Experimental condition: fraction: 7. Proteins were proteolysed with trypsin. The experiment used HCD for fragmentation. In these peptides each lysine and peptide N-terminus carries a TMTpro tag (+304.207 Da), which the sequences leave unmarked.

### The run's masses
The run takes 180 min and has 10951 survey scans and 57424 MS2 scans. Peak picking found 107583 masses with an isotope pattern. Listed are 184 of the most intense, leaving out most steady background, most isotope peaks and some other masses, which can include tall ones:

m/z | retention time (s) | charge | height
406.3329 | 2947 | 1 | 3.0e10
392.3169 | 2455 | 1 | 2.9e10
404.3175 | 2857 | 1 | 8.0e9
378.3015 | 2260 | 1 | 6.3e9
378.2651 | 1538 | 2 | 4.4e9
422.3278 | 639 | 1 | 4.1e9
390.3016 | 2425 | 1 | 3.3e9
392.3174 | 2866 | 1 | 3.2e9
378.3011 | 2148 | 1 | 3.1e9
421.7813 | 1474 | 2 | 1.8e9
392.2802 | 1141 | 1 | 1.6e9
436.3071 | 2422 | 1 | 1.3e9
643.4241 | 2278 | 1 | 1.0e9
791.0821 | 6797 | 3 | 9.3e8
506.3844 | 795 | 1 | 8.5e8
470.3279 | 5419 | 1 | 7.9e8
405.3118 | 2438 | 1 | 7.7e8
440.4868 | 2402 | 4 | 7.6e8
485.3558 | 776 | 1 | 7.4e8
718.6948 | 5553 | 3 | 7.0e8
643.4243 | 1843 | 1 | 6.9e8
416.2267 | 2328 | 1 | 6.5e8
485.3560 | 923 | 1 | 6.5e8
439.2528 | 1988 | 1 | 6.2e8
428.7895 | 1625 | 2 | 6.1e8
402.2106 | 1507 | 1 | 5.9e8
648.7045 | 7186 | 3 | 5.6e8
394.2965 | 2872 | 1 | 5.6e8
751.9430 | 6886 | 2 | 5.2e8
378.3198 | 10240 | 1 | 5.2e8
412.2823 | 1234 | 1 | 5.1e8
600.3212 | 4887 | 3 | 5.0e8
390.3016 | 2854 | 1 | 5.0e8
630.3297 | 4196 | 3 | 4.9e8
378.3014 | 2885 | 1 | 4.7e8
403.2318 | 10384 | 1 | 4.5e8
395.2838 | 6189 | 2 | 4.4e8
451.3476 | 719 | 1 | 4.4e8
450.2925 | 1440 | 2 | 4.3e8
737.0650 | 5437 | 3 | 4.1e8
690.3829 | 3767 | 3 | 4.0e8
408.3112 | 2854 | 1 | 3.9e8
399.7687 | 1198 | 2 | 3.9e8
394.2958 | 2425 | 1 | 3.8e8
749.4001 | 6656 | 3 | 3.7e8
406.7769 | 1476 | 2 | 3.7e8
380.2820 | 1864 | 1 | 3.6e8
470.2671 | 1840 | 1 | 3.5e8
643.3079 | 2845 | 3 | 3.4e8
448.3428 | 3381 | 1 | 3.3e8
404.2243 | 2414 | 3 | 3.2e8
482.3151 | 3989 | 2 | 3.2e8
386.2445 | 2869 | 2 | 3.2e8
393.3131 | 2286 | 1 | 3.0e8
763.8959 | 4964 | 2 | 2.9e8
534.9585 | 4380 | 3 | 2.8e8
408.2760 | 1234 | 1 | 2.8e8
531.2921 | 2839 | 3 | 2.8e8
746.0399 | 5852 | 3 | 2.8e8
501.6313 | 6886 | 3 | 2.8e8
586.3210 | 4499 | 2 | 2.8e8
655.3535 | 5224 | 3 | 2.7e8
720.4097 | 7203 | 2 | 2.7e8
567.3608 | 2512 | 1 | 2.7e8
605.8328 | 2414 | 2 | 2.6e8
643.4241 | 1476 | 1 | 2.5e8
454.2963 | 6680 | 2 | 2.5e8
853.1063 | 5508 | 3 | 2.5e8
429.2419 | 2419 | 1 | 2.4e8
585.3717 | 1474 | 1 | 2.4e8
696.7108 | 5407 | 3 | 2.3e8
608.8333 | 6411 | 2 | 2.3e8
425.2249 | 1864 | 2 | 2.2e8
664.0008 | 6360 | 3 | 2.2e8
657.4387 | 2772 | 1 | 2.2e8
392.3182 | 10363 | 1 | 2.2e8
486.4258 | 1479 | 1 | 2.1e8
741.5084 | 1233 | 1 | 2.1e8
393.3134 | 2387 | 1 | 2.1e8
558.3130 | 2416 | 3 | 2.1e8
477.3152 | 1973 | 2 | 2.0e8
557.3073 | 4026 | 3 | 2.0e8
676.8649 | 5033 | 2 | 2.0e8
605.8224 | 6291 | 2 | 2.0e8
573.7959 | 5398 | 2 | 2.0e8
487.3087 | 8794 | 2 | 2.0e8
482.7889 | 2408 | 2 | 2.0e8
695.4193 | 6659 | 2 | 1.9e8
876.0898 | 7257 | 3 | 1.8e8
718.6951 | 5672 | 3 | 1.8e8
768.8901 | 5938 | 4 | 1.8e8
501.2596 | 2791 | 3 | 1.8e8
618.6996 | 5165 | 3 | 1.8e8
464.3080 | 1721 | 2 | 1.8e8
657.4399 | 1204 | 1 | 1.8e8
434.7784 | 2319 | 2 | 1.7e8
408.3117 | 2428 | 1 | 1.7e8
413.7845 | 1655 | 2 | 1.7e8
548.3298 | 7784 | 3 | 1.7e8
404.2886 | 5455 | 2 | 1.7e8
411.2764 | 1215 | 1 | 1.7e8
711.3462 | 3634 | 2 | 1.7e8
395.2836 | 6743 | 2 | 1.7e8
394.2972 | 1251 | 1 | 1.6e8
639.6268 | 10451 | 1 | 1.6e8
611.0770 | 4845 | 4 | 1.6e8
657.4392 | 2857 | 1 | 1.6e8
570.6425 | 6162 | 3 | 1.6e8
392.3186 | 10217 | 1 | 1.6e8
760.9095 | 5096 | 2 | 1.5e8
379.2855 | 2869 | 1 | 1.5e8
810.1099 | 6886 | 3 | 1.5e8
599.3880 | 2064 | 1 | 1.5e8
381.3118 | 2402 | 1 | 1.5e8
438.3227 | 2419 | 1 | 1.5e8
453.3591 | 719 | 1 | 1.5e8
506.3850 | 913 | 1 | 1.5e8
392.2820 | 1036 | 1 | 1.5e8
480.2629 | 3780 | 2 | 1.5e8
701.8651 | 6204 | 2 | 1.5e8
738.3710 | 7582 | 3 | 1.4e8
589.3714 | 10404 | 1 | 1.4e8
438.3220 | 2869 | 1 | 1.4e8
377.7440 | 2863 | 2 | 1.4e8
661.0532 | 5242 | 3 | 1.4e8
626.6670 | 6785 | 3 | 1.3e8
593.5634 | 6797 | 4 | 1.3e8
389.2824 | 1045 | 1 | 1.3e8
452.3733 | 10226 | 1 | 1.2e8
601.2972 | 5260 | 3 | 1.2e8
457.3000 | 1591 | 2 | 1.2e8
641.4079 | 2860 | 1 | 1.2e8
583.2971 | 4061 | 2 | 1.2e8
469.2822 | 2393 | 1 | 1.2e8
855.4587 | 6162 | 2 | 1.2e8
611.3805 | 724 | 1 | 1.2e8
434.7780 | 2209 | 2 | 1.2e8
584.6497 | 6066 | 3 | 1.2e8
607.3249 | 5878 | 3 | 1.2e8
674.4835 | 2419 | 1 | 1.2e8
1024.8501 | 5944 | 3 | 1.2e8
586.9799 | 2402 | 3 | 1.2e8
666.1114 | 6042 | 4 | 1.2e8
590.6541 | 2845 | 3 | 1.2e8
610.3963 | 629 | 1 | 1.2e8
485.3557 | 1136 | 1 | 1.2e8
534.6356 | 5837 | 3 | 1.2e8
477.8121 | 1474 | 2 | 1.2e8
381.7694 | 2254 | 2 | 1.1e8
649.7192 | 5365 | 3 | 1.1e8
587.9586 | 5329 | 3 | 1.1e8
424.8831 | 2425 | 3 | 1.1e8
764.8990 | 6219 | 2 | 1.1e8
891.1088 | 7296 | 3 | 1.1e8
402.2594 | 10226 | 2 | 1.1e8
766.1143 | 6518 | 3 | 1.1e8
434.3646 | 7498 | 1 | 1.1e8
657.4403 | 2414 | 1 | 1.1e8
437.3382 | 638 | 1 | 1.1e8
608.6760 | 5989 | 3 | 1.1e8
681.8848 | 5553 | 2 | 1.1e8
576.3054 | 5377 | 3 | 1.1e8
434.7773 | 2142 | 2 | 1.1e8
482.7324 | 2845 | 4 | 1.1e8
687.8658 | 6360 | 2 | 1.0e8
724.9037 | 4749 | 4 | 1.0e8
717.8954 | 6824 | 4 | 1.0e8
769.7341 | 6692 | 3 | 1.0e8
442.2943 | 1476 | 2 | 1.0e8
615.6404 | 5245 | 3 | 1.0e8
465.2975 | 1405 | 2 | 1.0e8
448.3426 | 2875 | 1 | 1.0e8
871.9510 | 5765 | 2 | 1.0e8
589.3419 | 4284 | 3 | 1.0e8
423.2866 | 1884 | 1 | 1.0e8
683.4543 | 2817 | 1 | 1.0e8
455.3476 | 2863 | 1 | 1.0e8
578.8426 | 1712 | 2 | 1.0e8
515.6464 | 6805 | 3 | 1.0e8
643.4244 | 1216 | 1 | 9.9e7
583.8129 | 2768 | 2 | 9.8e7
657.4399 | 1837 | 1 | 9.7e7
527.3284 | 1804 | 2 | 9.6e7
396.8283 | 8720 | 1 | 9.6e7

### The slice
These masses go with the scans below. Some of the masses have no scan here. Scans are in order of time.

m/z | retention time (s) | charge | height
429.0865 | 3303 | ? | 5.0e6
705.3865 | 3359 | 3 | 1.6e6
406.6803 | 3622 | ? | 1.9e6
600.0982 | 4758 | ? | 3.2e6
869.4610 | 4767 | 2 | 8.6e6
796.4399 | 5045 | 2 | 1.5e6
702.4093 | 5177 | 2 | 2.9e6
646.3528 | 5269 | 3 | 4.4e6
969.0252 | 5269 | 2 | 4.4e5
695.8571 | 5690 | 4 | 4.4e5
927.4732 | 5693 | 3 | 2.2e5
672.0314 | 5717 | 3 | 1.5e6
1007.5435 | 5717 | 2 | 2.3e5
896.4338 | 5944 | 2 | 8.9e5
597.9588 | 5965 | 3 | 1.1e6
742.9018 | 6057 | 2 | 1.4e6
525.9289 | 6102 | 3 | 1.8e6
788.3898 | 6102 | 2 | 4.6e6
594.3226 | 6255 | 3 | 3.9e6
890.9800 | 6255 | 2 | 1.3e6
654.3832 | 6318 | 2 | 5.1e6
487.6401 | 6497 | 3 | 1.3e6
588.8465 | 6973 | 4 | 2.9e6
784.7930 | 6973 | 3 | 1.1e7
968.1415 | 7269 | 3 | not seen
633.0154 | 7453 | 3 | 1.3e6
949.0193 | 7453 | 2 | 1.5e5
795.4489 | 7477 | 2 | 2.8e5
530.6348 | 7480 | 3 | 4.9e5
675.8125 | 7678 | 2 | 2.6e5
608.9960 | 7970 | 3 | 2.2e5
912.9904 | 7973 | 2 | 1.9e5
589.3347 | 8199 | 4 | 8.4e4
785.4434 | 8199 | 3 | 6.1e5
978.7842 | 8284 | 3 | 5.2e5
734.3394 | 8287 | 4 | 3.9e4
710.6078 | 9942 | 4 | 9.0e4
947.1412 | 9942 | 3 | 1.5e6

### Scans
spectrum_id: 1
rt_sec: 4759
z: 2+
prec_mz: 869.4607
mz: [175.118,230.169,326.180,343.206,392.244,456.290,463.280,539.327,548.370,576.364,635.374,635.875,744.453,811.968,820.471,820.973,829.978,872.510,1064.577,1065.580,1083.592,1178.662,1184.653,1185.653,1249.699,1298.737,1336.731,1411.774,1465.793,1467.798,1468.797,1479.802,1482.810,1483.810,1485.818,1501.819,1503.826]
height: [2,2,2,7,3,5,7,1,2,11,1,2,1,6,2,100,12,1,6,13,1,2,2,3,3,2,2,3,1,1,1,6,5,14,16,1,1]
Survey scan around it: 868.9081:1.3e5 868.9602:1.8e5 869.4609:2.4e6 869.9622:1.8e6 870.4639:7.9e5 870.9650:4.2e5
Assignment: SALPAQS(+79.97)AATLPAR (tentative, 55%) / SALPAQSAAT(+79.97)LPAR (tentative, 45%)
Peak labels for the first candidate:
175.118	y1
326.180	y3-NH3
343.206	y3
392.244	b1
456.290	y4
463.280	b2
539.327	y5-H2O
548.370	a3
576.364	b3
744.453	b5
820.471	precursor-H3PO4^2+
872.510	b6
1064.577	y11-H3PO4
1184.653	b10-H3PO4

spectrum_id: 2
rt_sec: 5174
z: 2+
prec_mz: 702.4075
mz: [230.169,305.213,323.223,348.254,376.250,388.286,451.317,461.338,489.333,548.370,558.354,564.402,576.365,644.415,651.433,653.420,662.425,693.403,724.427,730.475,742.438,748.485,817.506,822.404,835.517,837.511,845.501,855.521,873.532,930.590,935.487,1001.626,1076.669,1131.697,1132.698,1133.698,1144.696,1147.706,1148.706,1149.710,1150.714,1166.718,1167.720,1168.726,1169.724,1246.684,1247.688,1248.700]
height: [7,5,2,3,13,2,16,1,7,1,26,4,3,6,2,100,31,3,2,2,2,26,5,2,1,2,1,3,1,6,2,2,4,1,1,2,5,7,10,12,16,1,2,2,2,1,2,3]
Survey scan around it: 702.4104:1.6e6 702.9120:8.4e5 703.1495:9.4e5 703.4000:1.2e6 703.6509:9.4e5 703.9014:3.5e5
Assignment: AIS(+79.97)PSIK (tentative, 50%) / ALS(+79.97)PSLK (tentative, 50%)
Peak labels for the first candidate:
305.213	cleaved tag
348.254	a1
376.250	b1
451.317	y1
461.338	a2
489.333	b2
558.354	b3-H3PO4
564.402	y2
651.433	y3
653.420	precursor-H3PO4^2+
693.403	precursor-H2O^2+
730.475	y4-H2O
742.438	b5-H3PO4
748.485	y4
817.506	y5-H3PO4
822.404	b5-H2O
855.521	b6-H3PO4
930.590	y6-H3PO4
935.487	b6-H2O

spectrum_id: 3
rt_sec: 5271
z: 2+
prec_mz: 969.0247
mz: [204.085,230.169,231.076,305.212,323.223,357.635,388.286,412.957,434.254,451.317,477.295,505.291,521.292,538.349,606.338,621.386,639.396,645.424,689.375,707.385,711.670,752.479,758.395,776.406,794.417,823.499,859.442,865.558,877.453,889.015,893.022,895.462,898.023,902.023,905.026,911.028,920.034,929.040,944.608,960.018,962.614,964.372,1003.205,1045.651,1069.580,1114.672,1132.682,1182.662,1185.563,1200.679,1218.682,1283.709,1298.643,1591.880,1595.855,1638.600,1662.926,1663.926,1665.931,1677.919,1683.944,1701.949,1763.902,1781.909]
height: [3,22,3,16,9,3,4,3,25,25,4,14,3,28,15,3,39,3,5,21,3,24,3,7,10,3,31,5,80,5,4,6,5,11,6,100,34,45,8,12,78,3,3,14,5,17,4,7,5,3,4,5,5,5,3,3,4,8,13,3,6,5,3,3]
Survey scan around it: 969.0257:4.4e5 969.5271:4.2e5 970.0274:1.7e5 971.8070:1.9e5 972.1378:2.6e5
Assignment: EATTST(+79.97)PLLTSK (confident, 99%)
Peak labels:
305.212	cleaved tag
434.254	b1
451.317	y1
477.295	a2
505.291	b2
538.349	y2
606.338	b3
621.386	y3-H2O
639.396	y3
689.375	b4-H2O
707.385	b4
752.479	y4
776.406	b5-H2O
794.417	b5
865.558	y5
877.453	b6-H3PO4
920.034	precursor-H3PO4^2+
944.608	y6-H2O
960.018	precursor-H2O^2+
962.614	y6
1045.651	y7-H3PO4
1132.682	y8-H3PO4
1185.563	b8
1200.679	b9-H3PO4
1298.643	b9

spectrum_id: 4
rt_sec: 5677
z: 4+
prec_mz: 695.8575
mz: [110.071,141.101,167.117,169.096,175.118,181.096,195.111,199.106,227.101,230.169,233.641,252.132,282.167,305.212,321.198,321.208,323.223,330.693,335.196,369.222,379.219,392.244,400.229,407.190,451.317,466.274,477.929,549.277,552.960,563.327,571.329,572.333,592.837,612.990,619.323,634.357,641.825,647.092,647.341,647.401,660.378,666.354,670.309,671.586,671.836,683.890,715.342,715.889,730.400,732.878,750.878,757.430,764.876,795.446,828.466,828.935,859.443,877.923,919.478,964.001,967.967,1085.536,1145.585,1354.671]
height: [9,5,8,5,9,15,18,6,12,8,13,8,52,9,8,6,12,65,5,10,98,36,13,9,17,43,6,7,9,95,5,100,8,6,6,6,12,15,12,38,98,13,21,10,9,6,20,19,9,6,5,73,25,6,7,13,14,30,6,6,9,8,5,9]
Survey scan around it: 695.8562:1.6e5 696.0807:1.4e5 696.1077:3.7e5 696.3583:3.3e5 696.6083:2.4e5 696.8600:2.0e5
Assignment: SPT(+79.97)PPPALHM(+15.99)VPEPTAPPPPPPR (confident, 98%)
Peak labels:
110.071	Imm-H
141.101	internal-PA-CO
167.117	internal-PP-CO
169.096	internal-PA
175.118	y1
181.096	internal-PT-H2O
195.111	internal-PP
199.106	internal-PT
227.101	internal-PE
233.641	y4^2+
282.167	y5^2+
305.212	cleaved tag
330.693	y6^2+
369.222	y3
379.219	y7^2+
392.244	b1
466.274	y4
563.327	y5
572.333	b3-H3PO4
592.837	b9-H3PO4^2+
641.825	b9^2+
660.378	y6
666.354	b10-H3PO4^2+
670.309	b3
715.342	b10^2+
715.889	b11-H3PO4^2+
757.430	y7
764.876	b11^2+
828.466	y8
828.935	b13-H3PO4^2+
877.923	b13^2+
967.967	b15-H2O^2+
1145.585	b8

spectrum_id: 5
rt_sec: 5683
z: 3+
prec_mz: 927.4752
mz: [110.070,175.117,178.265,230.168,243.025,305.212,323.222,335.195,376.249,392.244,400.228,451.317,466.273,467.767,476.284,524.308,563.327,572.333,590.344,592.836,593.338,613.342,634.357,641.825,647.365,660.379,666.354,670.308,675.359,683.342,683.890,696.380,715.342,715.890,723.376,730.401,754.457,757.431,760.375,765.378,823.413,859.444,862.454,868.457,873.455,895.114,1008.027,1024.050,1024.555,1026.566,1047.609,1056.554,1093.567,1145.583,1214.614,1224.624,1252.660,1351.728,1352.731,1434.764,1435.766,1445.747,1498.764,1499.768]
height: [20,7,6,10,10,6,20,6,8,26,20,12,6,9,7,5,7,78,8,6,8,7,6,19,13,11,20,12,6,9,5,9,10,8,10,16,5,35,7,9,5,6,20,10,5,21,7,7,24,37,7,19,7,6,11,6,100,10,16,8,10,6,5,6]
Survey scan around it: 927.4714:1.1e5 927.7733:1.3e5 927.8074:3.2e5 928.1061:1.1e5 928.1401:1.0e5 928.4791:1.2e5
Same neutral mass as scan 4, in a different charge state and at about the same time. Shared peaks include scan 4's b8, b9^2+, b10^2+, y1, y4, y5, y6 and y7.
Assignment: SPT(+79.97)PPPALHM(+15.99)VPEPTAPPPPPPR (fairly confident, 95%)
Peak labels:
110.070	Imm-H
175.117	y1
305.212	cleaved tag
392.244	b1
466.273	y4
476.284	internal-PPPAL
563.327	y5
572.333	b3-H3PO4
592.836	b9-H3PO4^2+
593.338	b9-H3PO4^2+ iso1
613.342	internal-PPPALH
641.825	b9^2+
660.379	y6
666.354	b10-H3PO4^2+
670.308	b3
715.342	b10^2+
715.890	b11-H3PO4^2+
757.431	y7
1026.566	y10
1047.609	b8-H3PO4
1145.583	b8
1252.660	y12
1351.728	y13
1352.731	y13 iso1
1434.764	y14-CH4SO
1435.766	y14-CH4SO iso1
1498.764	y14
1499.768	y14 iso1

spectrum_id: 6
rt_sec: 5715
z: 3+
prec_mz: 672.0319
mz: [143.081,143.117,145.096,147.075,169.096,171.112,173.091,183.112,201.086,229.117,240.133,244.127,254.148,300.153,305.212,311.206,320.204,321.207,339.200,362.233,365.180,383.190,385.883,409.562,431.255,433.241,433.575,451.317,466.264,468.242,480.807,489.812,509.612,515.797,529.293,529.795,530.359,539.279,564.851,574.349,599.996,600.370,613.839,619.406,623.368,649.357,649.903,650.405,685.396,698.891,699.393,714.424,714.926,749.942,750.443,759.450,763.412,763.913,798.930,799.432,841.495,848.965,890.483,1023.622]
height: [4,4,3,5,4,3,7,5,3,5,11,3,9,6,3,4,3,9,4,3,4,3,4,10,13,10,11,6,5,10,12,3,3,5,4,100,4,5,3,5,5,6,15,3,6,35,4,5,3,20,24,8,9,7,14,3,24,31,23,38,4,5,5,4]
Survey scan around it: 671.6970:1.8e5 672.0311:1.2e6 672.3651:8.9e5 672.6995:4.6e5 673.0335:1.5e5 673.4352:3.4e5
Assignment: GS(+79.97)PKPAAVEAVTAAG (confident, 99%)
Peak labels:
143.081	internal-AA
143.117	internal-AV-CO
145.096	internal-TA-CO
147.075	y2
169.096	internal-PA
171.112	internal-AV
173.091	internal-TA
201.086	internal-EA
229.117	internal-VE
240.133	internal-PAA
244.127	internal-TAA
300.153	internal-AVE
305.212	cleaved tag
339.200	internal-PAAV
362.233	b1
431.255	b2-H3PO4
468.242	internal-PAAVE
480.807	b4-H3PO4^2+
529.795	b4^2+
530.359	internal-PK
539.279	internal-PAAVEA
564.851	b6-H3PO4^2+
600.370	b7-H3PO4^2+
613.839	b6^2+
649.357	b7^2+
649.903	b8-H3PO4^2+
650.405	b8-H3PO4^2+ iso1
698.891	b8^2+
699.393	b8^2+ iso1
714.424	b9-H3PO4^2+
714.926	b9-H3PO4^2+ iso1
749.942	b10-H3PO4^2+
763.412	b9^2+
763.913	b9^2+ iso1
798.930	b10^2+
799.432	b10^2+ iso1
890.483	b12-NH3^2+

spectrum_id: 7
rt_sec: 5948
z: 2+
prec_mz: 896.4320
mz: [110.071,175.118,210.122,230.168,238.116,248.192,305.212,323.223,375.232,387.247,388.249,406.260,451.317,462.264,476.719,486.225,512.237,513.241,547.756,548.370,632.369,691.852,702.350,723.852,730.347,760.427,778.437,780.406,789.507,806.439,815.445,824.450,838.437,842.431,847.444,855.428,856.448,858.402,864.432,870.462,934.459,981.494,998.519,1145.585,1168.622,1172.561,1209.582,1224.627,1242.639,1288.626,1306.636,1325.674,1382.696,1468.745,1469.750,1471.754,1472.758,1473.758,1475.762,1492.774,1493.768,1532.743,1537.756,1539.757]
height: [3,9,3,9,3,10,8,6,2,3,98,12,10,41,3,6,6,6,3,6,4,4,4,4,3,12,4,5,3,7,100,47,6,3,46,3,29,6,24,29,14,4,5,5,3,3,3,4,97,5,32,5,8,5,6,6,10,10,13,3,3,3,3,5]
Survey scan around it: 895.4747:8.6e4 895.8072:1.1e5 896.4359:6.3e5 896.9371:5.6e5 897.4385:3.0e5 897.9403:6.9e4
Assignment: T(+79.97)PFQPM(+15.99)LDSSIR (confident, 99%)
Peak labels:
175.118	y1
305.212	cleaved tag
375.232	y3
462.264	y4
486.225	b1
632.369	b3-H3PO4
702.350	a3
730.347	b3
760.427	b4-H3PO4
847.444	precursor-H3PO4^2+
858.402	b4
864.432	precursor-CH4SO^2+
870.462	y8-CH4SO
934.459	y8
998.519	y9-CH4SO
1145.585	y10-CH4SO
1209.582	y10
1242.639	y11-CH4SO
1288.626	y11-H2O
1306.636	y11

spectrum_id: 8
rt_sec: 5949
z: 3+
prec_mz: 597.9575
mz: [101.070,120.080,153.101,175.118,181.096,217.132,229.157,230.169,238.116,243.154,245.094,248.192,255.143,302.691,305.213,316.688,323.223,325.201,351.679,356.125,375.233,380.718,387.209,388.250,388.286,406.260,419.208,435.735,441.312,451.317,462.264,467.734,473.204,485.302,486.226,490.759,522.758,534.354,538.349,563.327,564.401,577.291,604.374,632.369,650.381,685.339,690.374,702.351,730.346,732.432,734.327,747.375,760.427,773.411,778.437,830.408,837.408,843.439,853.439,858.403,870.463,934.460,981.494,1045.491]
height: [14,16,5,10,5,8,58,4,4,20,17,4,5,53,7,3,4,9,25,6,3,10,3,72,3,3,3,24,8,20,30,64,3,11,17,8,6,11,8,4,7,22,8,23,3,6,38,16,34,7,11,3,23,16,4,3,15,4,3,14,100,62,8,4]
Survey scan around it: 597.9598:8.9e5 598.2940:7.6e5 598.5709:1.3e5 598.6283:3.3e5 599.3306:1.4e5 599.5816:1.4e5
The same neutral mass as scan 7, in a different charge state and at about the same time. Shared peaks include that scan's b1, b3, b4, y1, y3, y4 and y8.
Assignment: T(+79.97)PFQPM(+15.99)LDSSIR (confident, 99%)
Peak labels:
101.070	Imm-Q
120.080	Imm-F
175.118	y1
245.094	internal-PM(+15.99)
305.213	cleaved tag
375.233	y3
387.209	y7-CH4SO^2+
419.208	y7^2+
435.735	y8-CH4SO^2+
462.264	y4
467.734	y8^2+
473.204	internal-PM(+15.99)LD
485.302	b2-H3PO4
486.226	b1
522.758	y9-H2O^2+
577.291	y5
632.369	b3-H3PO4
690.374	y6
702.351	a3
730.346	b3
760.427	b4-H3PO4
773.411	y7-CH4SO
830.408	a4
837.408	y7
858.403	b4
870.463	y8-CH4SO
934.460	y8
1045.491	y9-NH3

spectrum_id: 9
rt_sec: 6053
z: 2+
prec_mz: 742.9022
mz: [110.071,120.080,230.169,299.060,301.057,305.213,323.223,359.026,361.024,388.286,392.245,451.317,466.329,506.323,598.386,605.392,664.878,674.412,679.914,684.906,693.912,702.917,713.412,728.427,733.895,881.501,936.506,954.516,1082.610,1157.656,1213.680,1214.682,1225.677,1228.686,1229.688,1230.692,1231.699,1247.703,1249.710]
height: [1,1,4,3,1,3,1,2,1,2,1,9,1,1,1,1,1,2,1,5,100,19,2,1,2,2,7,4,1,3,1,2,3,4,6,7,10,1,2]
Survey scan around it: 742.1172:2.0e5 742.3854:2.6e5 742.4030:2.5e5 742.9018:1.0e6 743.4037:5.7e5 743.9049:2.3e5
Assignment: EPGPPT(+79.97)AK (doubtful, 30%)
Peak labels:
305.213	cleaved tag
451.317	y1
605.392	y3-H3PO4
693.912	precursor-H3PO4^2+
733.895	precursor-H2O^2+
936.506	b7-H3PO4
954.516	y6

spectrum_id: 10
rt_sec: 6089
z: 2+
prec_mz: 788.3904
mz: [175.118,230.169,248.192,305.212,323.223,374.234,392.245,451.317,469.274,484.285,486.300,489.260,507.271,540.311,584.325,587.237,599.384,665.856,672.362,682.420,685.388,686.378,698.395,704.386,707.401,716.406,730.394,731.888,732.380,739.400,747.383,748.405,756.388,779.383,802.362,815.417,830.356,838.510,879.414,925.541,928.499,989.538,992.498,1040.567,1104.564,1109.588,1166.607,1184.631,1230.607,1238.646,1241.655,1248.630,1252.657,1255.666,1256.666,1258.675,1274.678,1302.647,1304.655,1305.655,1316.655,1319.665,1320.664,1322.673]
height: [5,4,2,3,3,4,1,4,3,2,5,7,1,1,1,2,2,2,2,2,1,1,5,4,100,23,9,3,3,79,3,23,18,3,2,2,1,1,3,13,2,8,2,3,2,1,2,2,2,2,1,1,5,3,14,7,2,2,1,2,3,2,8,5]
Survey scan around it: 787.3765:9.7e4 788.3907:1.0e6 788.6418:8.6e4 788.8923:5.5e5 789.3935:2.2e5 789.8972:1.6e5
Assignment: S(+79.97)DSGVM(+15.99)LPTLR (fairly confident, 85%)
Peak labels:
175.118	y1
305.212	cleaved tag
469.274	y4-NH3
486.300	y4
489.260	b2-H3PO4
587.237	b2
599.384	y5
682.420	y6-CH4SO
732.380	b5-H3PO4
739.400	precursor-H3PO4^2+
756.388	precursor-CH4SO^2+
779.383	precursor-H2O^2+
802.362	a5
830.356	b5
838.510	y8-CH4SO
879.414	b6-H3PO4
925.541	y9-CH4SO
989.538	y9
992.498	b7-H3PO4
1040.567	y10-CH4SO
1104.564	y10

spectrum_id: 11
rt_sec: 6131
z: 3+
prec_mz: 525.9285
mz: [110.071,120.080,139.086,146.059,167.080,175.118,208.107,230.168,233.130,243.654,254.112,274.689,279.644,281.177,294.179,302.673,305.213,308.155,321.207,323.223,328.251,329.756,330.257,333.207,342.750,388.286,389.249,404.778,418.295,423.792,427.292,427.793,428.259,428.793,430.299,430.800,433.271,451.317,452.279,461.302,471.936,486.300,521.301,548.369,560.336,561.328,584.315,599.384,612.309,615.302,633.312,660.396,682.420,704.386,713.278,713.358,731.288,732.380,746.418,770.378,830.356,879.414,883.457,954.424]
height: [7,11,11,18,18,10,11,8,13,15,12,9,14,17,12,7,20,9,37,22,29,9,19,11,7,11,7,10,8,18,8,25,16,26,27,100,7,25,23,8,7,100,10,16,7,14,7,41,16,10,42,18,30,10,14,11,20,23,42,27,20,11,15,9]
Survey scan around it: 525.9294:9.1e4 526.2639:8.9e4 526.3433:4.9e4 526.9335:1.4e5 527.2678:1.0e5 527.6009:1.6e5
Same neutral mass as scan 10, at another charge. Recurring here: scan 10's b5, y1, y4 and y5.
Assignment: S(+79.97)DSGVM(+15.99)LPTLR (fairly confident, 85%) / SDS(+79.97)GVM(+15.99)LPTLR (doubtful, 10%)
Peak labels for the first candidate:
175.118	y1
243.654	y4^2+
305.213	cleaved tag
389.249	y3
486.300	y4
599.384	y5
633.312	b4-H3PO4
682.420	y6-CH4SO
713.278	b4-H2O
731.288	b4
732.380	b5-H3PO4
746.418	y6
830.356	b5
879.414	b6-H3PO4

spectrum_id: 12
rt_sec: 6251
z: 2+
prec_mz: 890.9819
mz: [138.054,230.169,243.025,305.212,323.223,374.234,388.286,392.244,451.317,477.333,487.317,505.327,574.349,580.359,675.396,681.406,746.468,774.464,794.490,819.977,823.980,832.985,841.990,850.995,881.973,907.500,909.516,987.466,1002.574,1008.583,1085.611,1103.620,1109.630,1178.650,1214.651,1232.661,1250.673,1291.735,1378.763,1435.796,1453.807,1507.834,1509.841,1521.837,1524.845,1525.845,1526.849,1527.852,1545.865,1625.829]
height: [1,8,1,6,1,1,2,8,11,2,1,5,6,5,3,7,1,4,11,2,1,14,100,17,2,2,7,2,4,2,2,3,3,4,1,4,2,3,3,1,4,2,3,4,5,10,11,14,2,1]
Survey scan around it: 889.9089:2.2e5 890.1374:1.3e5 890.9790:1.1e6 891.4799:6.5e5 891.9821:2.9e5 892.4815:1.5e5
Assignment: SIS(+79.97)TVDLTEK (confident, 98%)
Peak labels:
305.212	cleaved tag
392.244	b1
451.317	y1
477.333	a2
487.317	b2-H2O
505.327	b2
574.349	b3-H3PO4
580.359	y2
675.396	b4-H3PO4
681.406	y3
774.464	b5-H3PO4
794.490	y4
841.990	precursor-H3PO4^2+
881.973	precursor-H2O^2+
909.516	y5
987.466	b6
1002.574	b7-H3PO4
1008.583	y6
1103.620	b8-H3PO4
1109.630	y7
1178.650	y8-H3PO4
1232.661	b9-H3PO4
1291.735	y9-H3PO4

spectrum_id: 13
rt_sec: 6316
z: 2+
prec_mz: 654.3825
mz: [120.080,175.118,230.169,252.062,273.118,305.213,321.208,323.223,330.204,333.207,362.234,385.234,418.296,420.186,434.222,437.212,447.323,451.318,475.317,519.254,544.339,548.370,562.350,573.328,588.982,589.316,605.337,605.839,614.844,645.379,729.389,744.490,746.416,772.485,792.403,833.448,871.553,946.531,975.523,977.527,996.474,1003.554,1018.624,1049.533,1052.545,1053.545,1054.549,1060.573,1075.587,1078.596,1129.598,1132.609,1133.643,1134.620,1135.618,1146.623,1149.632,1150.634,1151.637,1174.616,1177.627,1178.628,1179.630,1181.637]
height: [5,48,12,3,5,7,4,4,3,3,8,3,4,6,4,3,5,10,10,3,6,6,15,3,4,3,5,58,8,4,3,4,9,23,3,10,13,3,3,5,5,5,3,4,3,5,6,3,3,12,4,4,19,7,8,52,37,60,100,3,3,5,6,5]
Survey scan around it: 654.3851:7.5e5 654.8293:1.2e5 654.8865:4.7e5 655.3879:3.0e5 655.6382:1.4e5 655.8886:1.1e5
Assignment: GISPIVFDR (confident, 99%)
Peak labels:
120.080	Imm-F
175.118	y1
273.118	y2-NH3
305.213	cleaved tag
362.234	b1
420.186	y3-NH3
437.212	y3
447.323	a2
475.317	b2
519.254	y4-NH3
544.339	b3-H2O
562.350	b3
645.379	precursor-H2O^2+
729.389	y6-NH3
744.490	a5
746.416	y6
772.485	b5
833.448	y7
871.553	b6
946.531	y8
1018.624	b7
1133.643	b8

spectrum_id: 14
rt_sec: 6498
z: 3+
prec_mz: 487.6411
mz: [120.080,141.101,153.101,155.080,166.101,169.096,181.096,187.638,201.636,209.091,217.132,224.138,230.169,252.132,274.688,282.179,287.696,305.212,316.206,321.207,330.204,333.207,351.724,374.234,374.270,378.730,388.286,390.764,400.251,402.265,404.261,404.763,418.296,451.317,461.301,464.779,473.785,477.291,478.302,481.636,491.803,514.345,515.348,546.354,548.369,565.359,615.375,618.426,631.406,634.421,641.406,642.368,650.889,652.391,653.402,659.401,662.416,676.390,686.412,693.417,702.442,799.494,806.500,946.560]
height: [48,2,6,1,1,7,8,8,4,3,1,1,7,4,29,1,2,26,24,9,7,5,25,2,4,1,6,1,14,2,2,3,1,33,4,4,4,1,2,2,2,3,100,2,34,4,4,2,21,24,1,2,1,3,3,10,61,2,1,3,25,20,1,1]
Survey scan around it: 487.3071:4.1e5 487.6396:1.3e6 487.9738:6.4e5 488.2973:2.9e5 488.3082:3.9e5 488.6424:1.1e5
Assignment: INVAVTRARR at M+1 (leaning, 75%)
Peak labels:
305.212	cleaved tag
330.204	y5^2+
418.296	b1
481.636	precursor-NH3^3+
565.359	b8^2+
631.406	b3
642.368	y5-NH3
659.401	y5
702.442	b4

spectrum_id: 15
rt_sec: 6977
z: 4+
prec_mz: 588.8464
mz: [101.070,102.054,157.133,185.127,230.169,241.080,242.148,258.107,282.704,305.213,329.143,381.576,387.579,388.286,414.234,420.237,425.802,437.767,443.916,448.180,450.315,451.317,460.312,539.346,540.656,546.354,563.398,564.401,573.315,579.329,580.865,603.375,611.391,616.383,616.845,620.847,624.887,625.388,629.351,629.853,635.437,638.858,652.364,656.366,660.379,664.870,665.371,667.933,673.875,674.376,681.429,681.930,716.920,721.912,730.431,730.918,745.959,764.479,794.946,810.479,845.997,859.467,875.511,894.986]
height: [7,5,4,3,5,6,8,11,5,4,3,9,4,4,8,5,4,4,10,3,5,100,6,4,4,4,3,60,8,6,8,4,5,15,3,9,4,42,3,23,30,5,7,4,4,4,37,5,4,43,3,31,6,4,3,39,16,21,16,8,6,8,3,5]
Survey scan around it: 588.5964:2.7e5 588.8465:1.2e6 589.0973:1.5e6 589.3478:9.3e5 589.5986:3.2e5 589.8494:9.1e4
Assignment: KIS(+79.97)GTTALQEALK (fairly confident, 95%)
Peak labels:
101.070	Imm-Q
102.054	Imm-E
157.133	internal-AL-CO
185.127	internal-AL
242.148	internal-LQ
258.107	internal-QE
282.704	y2^2+
305.213	cleaved tag
329.143	internal-QEA
414.234	internal-TALQ
425.802	b2^2+
437.767	y5-H2O^2+
451.317	y1
460.312	b3-H3PO4^2+
539.346	b5-H3PO4^2+
564.401	y2
579.329	b5-H2O^2+
625.388	b7-H3PO4^2+
629.853	b6-H2O^2+
635.437	y3
638.858	b6^2+
665.371	b7-H2O^2+
674.376	b7^2+
681.930	b8-H3PO4^2+
721.912	b8-H2O^2+
730.918	b8^2+
745.959	b9-H3PO4^2+
764.479	y4
794.946	b9^2+
810.479	b10-H3PO4^2+
845.997	b11-H3PO4^2+
859.467	b10^2+
875.511	y5-NH3
894.986	b11^2+

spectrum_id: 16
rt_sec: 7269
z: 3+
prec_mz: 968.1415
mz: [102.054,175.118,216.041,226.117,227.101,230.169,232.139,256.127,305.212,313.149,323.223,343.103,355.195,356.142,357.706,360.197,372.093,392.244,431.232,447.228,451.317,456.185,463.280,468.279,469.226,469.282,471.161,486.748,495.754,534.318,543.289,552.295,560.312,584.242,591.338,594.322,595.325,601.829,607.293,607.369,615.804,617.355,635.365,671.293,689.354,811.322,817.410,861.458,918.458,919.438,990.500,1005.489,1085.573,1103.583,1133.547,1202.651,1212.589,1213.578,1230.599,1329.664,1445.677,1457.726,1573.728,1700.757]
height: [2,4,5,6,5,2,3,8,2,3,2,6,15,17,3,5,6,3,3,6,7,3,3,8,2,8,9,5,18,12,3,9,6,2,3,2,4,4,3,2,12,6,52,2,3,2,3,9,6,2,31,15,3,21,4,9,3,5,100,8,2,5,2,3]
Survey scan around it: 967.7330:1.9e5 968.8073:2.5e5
Assignment: SAATPEELVY(+79.97)QVPQSTQELSGAGR (confident, 99%)
Peak labels:
102.054	Imm-E
175.118	y1
216.041	Imm-Y(ph)
226.117	internal-PQ
227.101	internal-PE
232.139	y2
305.212	cleaved tag
313.149	internal-PQS
343.103	internal-VY(+79.97)
356.142	internal-PEE
360.197	y4
372.093	internal-Y(+79.97)Q
392.244	b1
447.228	y5
456.185	internal-LVY(+79.97)
463.280	b2
469.226	internal-PEEL
471.161	internal-VY(+79.97)Q
534.318	b3
543.289	y6-NH3
560.312	y6
584.242	internal-LVY(+79.97)Q
607.293	y12-NH3^2+
607.369	a4
615.804	y12^2+
617.355	b4-H2O
635.365	b4
671.293	internal-PQSTQE
689.354	y7
811.322	internal-PEELVY(+79.97)
817.410	y8
861.458	b6
918.458	y9
990.500	b7
1005.489	y10
1085.573	b8-H2O
1103.583	b8
1133.547	y11
1202.651	b9
1212.589	y12-H2O
1213.578	y12-NH3
1230.599	y12
1329.664	y13
1445.677	b10
1457.726	y14
1573.728	b11
1700.757	y15

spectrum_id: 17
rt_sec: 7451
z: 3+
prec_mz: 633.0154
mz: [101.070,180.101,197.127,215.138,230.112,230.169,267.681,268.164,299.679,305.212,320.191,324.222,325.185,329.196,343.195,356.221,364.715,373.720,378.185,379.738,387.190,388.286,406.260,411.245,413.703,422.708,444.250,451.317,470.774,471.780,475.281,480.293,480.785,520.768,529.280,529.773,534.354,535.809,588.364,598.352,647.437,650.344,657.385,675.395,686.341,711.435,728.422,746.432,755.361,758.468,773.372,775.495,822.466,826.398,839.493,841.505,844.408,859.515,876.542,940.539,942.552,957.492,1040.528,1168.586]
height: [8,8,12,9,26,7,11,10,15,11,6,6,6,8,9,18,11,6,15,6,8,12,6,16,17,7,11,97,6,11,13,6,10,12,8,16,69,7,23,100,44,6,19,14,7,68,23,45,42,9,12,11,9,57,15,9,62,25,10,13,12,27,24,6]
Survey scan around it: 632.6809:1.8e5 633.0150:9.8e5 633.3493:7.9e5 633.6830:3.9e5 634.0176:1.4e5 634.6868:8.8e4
Assignment: TS(+79.97)LSALTQLM(+15.99)K (confident, 98%)
Peak labels:
101.070	Imm-Q
197.127	internal-LT-H2O
215.138	internal-LT
230.112	internal-TQ
267.681	y2-CH4SO^2+
299.679	y2^2+
305.212	cleaved tag
324.222	y3-CH4SO^2+
325.185	internal-LTQ-H2O
343.195	internal-LTQ
356.221	y3^2+
406.260	b1
451.317	y1
470.774	y5^2+
475.281	b2-H3PO4
534.354	y2-CH4SO
588.364	b3-H3PO4
598.352	y2
647.437	y3-CH4SO
675.395	b4-H3PO4
686.341	b3
711.435	y3
746.432	b5-H3PO4
755.361	b4-H2O
773.372	b4
775.495	y4-CH4SO
822.466	y4-NH3
826.398	b5-H2O
839.493	y4
844.408	b5
859.515	b6-H3PO4
876.542	y5-CH4SO
940.539	y5
957.492	b6
1040.528	b7-H2O
1168.586	b8-H2O

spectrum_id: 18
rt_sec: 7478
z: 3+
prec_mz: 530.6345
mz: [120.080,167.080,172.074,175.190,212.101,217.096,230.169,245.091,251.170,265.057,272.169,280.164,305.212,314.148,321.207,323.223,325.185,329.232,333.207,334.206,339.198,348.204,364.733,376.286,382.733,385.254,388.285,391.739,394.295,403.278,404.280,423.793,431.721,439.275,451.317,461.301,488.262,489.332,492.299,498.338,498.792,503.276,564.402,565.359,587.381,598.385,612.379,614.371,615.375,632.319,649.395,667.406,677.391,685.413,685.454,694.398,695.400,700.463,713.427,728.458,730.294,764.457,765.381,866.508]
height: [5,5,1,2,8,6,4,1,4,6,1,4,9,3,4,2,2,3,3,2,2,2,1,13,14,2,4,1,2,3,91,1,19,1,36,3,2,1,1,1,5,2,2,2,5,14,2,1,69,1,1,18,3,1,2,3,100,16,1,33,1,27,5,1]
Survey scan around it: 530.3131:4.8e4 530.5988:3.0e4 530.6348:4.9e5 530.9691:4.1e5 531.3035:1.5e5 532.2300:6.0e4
Assignment: VPNLPS(+79.97)FK (confident, 99%)
Peak labels:
120.080	Imm-F
212.101	internal-PN
265.057	internal-PS(+79.97)
305.212	cleaved tag
325.185	internal-PNL
334.206	y3-H3PO4^2+
376.286	a1
382.733	y4-H3PO4^2+
404.280	b1
431.721	y4^2+
439.275	y5-H3PO4^2+
451.317	y1
488.262	y5^2+
587.381	a3
598.385	y2
615.375	b3
667.406	y3-H3PO4
700.463	a4
728.458	b4
764.457	y4-H3PO4
765.381	y3

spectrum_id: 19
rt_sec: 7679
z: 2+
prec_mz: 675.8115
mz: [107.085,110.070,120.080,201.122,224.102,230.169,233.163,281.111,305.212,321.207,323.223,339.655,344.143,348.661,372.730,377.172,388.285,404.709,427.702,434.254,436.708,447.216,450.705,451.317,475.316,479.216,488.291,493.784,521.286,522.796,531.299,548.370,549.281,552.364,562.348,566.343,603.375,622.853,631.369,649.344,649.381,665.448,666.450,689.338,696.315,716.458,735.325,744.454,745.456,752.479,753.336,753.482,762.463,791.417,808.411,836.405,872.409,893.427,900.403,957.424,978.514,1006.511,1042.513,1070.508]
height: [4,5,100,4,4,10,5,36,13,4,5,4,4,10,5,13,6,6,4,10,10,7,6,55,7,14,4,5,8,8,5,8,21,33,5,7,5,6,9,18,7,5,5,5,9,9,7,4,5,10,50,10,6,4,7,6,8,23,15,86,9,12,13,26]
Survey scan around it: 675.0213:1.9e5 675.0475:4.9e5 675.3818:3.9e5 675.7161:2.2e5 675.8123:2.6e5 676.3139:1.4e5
Assignment: EDM(+15.99)GFGLFD (confident, 99%)
Peak labels:
120.080	Imm-F
281.111	y2
305.212	cleaved tag
434.254	b1
521.286	a2
549.281	b2
689.338	b4-CH4SO
696.315	b3
735.325	b4-H2O
753.336	b4
836.405	b5-CH4SO
872.409	a5
893.427	b6-CH4SO
900.403	b5
957.424	b6
1006.511	b7-CH4SO
1042.513	a7
1070.508	b7

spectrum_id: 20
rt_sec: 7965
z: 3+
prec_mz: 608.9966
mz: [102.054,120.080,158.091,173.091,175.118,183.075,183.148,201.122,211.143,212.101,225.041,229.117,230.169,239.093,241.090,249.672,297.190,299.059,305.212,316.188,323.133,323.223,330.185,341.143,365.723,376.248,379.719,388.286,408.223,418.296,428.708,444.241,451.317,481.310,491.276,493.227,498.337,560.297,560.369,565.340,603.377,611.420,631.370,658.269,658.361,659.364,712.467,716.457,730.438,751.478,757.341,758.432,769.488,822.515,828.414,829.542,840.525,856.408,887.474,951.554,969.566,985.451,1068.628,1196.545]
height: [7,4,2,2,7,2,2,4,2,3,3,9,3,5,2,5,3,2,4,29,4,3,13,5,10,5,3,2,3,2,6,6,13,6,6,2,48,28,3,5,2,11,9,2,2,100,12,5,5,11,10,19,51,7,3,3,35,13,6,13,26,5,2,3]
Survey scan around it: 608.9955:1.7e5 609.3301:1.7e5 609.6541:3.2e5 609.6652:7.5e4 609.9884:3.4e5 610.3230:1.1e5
Assignment: ADS(+79.97)VVEAGTLPILR (confident, 99%)
Peak labels:
102.054	Imm-E
158.091	y1-NH3
175.118	y1
183.148	internal-LP-CO
201.122	internal-VE-CO
211.143	internal-LP
229.117	internal-VE
249.672	y4^2+
305.212	cleaved tag
376.248	b1
481.310	y4-NH3
491.276	b2
498.337	y4
560.297	b3-H3PO4
611.420	y5
658.269	b3
659.364	b4-H3PO4
712.467	y6
751.478	y7-H2O
757.341	b4
758.432	b5-H3PO4
769.488	y7
822.515	y8-H2O
828.414	a5
840.525	y8
856.408	b5
887.474	b6-H3PO4
951.554	y9-H2O
969.566	y9
985.451	b6
1068.628	y10
1196.545	b9-H2O

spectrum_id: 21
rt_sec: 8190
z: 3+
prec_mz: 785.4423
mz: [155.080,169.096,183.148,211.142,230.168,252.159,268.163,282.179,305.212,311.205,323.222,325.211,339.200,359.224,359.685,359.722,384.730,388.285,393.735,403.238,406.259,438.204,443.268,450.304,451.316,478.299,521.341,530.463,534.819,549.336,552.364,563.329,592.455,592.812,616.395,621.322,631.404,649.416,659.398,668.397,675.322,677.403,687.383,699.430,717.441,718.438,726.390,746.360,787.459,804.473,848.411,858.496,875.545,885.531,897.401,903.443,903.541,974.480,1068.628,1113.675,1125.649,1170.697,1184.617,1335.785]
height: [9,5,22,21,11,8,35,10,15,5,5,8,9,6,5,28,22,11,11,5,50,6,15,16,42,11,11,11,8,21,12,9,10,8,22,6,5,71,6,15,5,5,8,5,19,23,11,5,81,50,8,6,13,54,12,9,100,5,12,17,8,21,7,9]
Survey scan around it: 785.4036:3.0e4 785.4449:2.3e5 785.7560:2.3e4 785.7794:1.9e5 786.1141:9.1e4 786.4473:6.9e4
Assignment: TPITSVPLGPLASS(+79.97)PTK (confident, 98%)
Peak labels:
155.080	internal-GP
183.148	internal-PI-CO
211.142	internal-PI
268.163	internal-PLG
282.179	internal-PLA
305.212	cleaved tag
325.211	y3^2+
339.200	internal-GPLA
359.722	y4-H3PO4^2+
403.238	y5-H3PO4^2+
406.259	b1
451.316	y1
478.299	internal-PLGPL
549.336	internal-PLGPLA
552.364	y2
592.812	y8^2+
616.395	b3
621.322	y9^2+
631.404	y3-H2O
649.416	y3
677.403	y11-H3PO4^2+
699.430	b4-H2O
717.441	b4
718.438	y4-H3PO4
726.390	y11^2+
804.473	b5
875.545	a6
885.531	b6-H2O
903.443	y5
903.541	b6
974.480	y6
1113.675	b8
1170.697	b9
1184.617	y8

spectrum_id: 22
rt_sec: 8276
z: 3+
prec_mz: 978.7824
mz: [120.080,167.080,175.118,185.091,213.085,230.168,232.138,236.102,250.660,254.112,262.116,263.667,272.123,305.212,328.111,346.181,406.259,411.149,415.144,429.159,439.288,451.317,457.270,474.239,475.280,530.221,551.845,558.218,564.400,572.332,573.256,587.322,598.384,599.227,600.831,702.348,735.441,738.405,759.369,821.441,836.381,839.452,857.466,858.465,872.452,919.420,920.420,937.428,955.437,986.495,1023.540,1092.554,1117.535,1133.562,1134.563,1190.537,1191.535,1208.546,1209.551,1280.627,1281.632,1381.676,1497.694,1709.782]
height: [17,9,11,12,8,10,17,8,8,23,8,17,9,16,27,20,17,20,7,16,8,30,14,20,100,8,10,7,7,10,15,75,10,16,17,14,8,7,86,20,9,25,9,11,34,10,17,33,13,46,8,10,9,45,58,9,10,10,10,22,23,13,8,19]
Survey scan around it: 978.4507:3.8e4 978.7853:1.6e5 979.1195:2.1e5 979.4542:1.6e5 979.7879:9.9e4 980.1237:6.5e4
Assignment: TS(+79.97)PPSTPSSPDDTFFNLGDLQNGR (confident, 98%)
Peak labels:
120.080	Imm-F
167.080	internal-PS-H2O
175.118	y1
185.091	internal-PS
213.085	internal-PD
232.138	y2
254.112	internal-PSS-H2O
262.116	internal-FN
272.123	internal-PSS
305.212	cleaved tag
328.111	internal-PDD
346.181	y3
406.259	b1
415.144	internal-SPDD
429.159	internal-PDDT
474.239	y4
475.280	b2-H3PO4
572.332	b3-H3PO4
573.256	b2
587.322	y5
599.227	internal-PSSPDD
702.348	y6
759.369	y7
836.381	b5-H2O
857.466	b6-H3PO4
872.452	y8
937.428	b6-H2O
955.437	b6
986.495	y9
1133.562	y10
1134.563	y10 iso1
1208.546	b9-H2O
1209.551	b9-H2O iso1
1280.627	y11
1281.632	y11 iso1
1381.676	y12

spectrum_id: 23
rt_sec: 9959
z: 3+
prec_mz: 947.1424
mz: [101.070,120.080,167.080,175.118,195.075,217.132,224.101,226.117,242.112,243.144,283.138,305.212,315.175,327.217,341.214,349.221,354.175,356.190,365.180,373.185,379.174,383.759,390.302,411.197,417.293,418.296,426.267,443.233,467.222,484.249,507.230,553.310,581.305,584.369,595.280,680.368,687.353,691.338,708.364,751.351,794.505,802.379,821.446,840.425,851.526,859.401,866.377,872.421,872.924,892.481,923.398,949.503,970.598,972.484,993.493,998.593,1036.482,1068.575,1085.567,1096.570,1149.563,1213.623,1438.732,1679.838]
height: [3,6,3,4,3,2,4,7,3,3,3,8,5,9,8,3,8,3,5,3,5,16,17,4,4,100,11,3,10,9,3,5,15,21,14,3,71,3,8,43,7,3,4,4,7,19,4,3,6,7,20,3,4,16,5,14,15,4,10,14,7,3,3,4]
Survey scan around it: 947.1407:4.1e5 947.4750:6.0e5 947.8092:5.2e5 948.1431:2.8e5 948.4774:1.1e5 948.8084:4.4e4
Assignment: IPS(+79.97)PIGFPSGPQQLLGDPFQGM(+15.99)R (confident, 99%)
Peak labels:
101.070	Imm-Q
120.080	Imm-F
175.118	y1
224.101	internal-PSG-H2O
226.117	internal-PQ
242.112	internal-PSG
283.138	internal-GPQ
305.212	cleaved tag
315.175	y3-CH4SO
354.175	internal-PQQ
373.185	internal-PFQ
379.174	y3
390.302	a1
411.197	internal-GPQQ
418.296	b1
443.233	y4-CH4SO
467.222	internal-PSGPQ
507.230	y4
584.369	b3-H3PO4
595.280	internal-PSGPQQ
687.353	y6-CH4SO
751.351	y6
794.505	b5-H3PO4
802.379	y7-CH4SO
840.425	y16-CH4SO^2+
851.526	b6-H3PO4
859.401	y8-CH4SO
866.377	y7
872.421	y16^2+
872.924	y16^2+ iso1
892.481	b5
923.398	y8
949.503	b6
972.484	y9-CH4SO
998.593	b7-H3PO4
1036.482	y9
1068.575	a7
1085.567	y10-CH4SO
1096.570	b7
1149.563	y10
1213.623	y11-CH4SO
1438.732	y13-CH4SO
1679.838	y16-CH4SO

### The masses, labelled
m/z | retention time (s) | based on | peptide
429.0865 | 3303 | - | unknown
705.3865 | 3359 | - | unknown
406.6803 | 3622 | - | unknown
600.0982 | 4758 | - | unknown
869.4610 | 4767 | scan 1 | SALPAQS(+79.97)AATLPAR (site uncertain)
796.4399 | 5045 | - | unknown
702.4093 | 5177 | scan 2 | AIS(+79.97)PSIK (I or L uncertain)
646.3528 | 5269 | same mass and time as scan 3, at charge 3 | EATTST(+79.97)PLLTSK
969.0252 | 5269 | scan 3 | EATTST(+79.97)PLLTSK
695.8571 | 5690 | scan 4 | SPT(+79.97)PPPALHM(+15.99)VPEPTAPPPPPPR
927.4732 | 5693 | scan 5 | SPT(+79.97)PPPALHM(+15.99)VPEPTAPPPPPPR
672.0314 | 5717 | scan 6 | GS(+79.97)PKPAAVEAVTAAG
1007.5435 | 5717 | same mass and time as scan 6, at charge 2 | GS(+79.97)PKPAAVEAVTAAG
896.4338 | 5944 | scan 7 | T(+79.97)PFQPM(+15.99)LDSSIR
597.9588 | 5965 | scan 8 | T(+79.97)PFQPM(+15.99)LDSSIR
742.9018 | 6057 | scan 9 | EPGPPT(+79.97)AK (only a guess)
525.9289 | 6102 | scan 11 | S(+79.97)DSGVM(+15.99)LPTLR (site uncertain)
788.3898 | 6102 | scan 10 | S(+79.97)DSGVM(+15.99)LPTLR
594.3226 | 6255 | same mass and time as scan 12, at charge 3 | SIS(+79.97)TVDLTEK
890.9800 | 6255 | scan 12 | SIS(+79.97)TVDLTEK
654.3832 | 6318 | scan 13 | GISPIVFDR
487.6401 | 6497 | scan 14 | INVAVTRARR at M+1 (uncertain)
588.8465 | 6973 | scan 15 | KIS(+79.97)GTTALQEALK
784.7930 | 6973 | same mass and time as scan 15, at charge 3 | KIS(+79.97)GTTALQEALK
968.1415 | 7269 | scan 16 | SAATPEELVY(+79.97)QVPQSTQELSGAGR
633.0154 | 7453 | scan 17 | TS(+79.97)LSALTQLM(+15.99)K
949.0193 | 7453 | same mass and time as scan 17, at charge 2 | TS(+79.97)LSALTQLM(+15.99)K
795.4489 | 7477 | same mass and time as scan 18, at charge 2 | VPNLPS(+79.97)FK
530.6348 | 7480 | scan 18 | VPNLPS(+79.97)FK
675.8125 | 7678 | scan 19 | EDM(+15.99)GFGLFD
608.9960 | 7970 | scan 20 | ADS(+79.97)VVEAGTLPILR
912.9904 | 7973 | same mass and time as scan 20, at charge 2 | ADS(+79.97)VVEAGTLPILR
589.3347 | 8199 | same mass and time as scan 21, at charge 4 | TPITSVPLGPLASS(+79.97)PTK
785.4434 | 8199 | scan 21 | TPITSVPLGPLASS(+79.97)PTK
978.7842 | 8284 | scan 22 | TS(+79.97)PPSTPSSPDDTFFNLGDLQNGR
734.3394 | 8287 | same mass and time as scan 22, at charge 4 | TS(+79.97)PPSTPSSPDDTFFNLGDLQNGR
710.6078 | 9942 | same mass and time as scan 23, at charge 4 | IPS(+79.97)PIGFPSGPQQLLGDPFQGM(+15.99)R
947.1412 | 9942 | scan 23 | IPS(+79.97)PIGFPSGPQQLLGDPFQGM(+15.99)R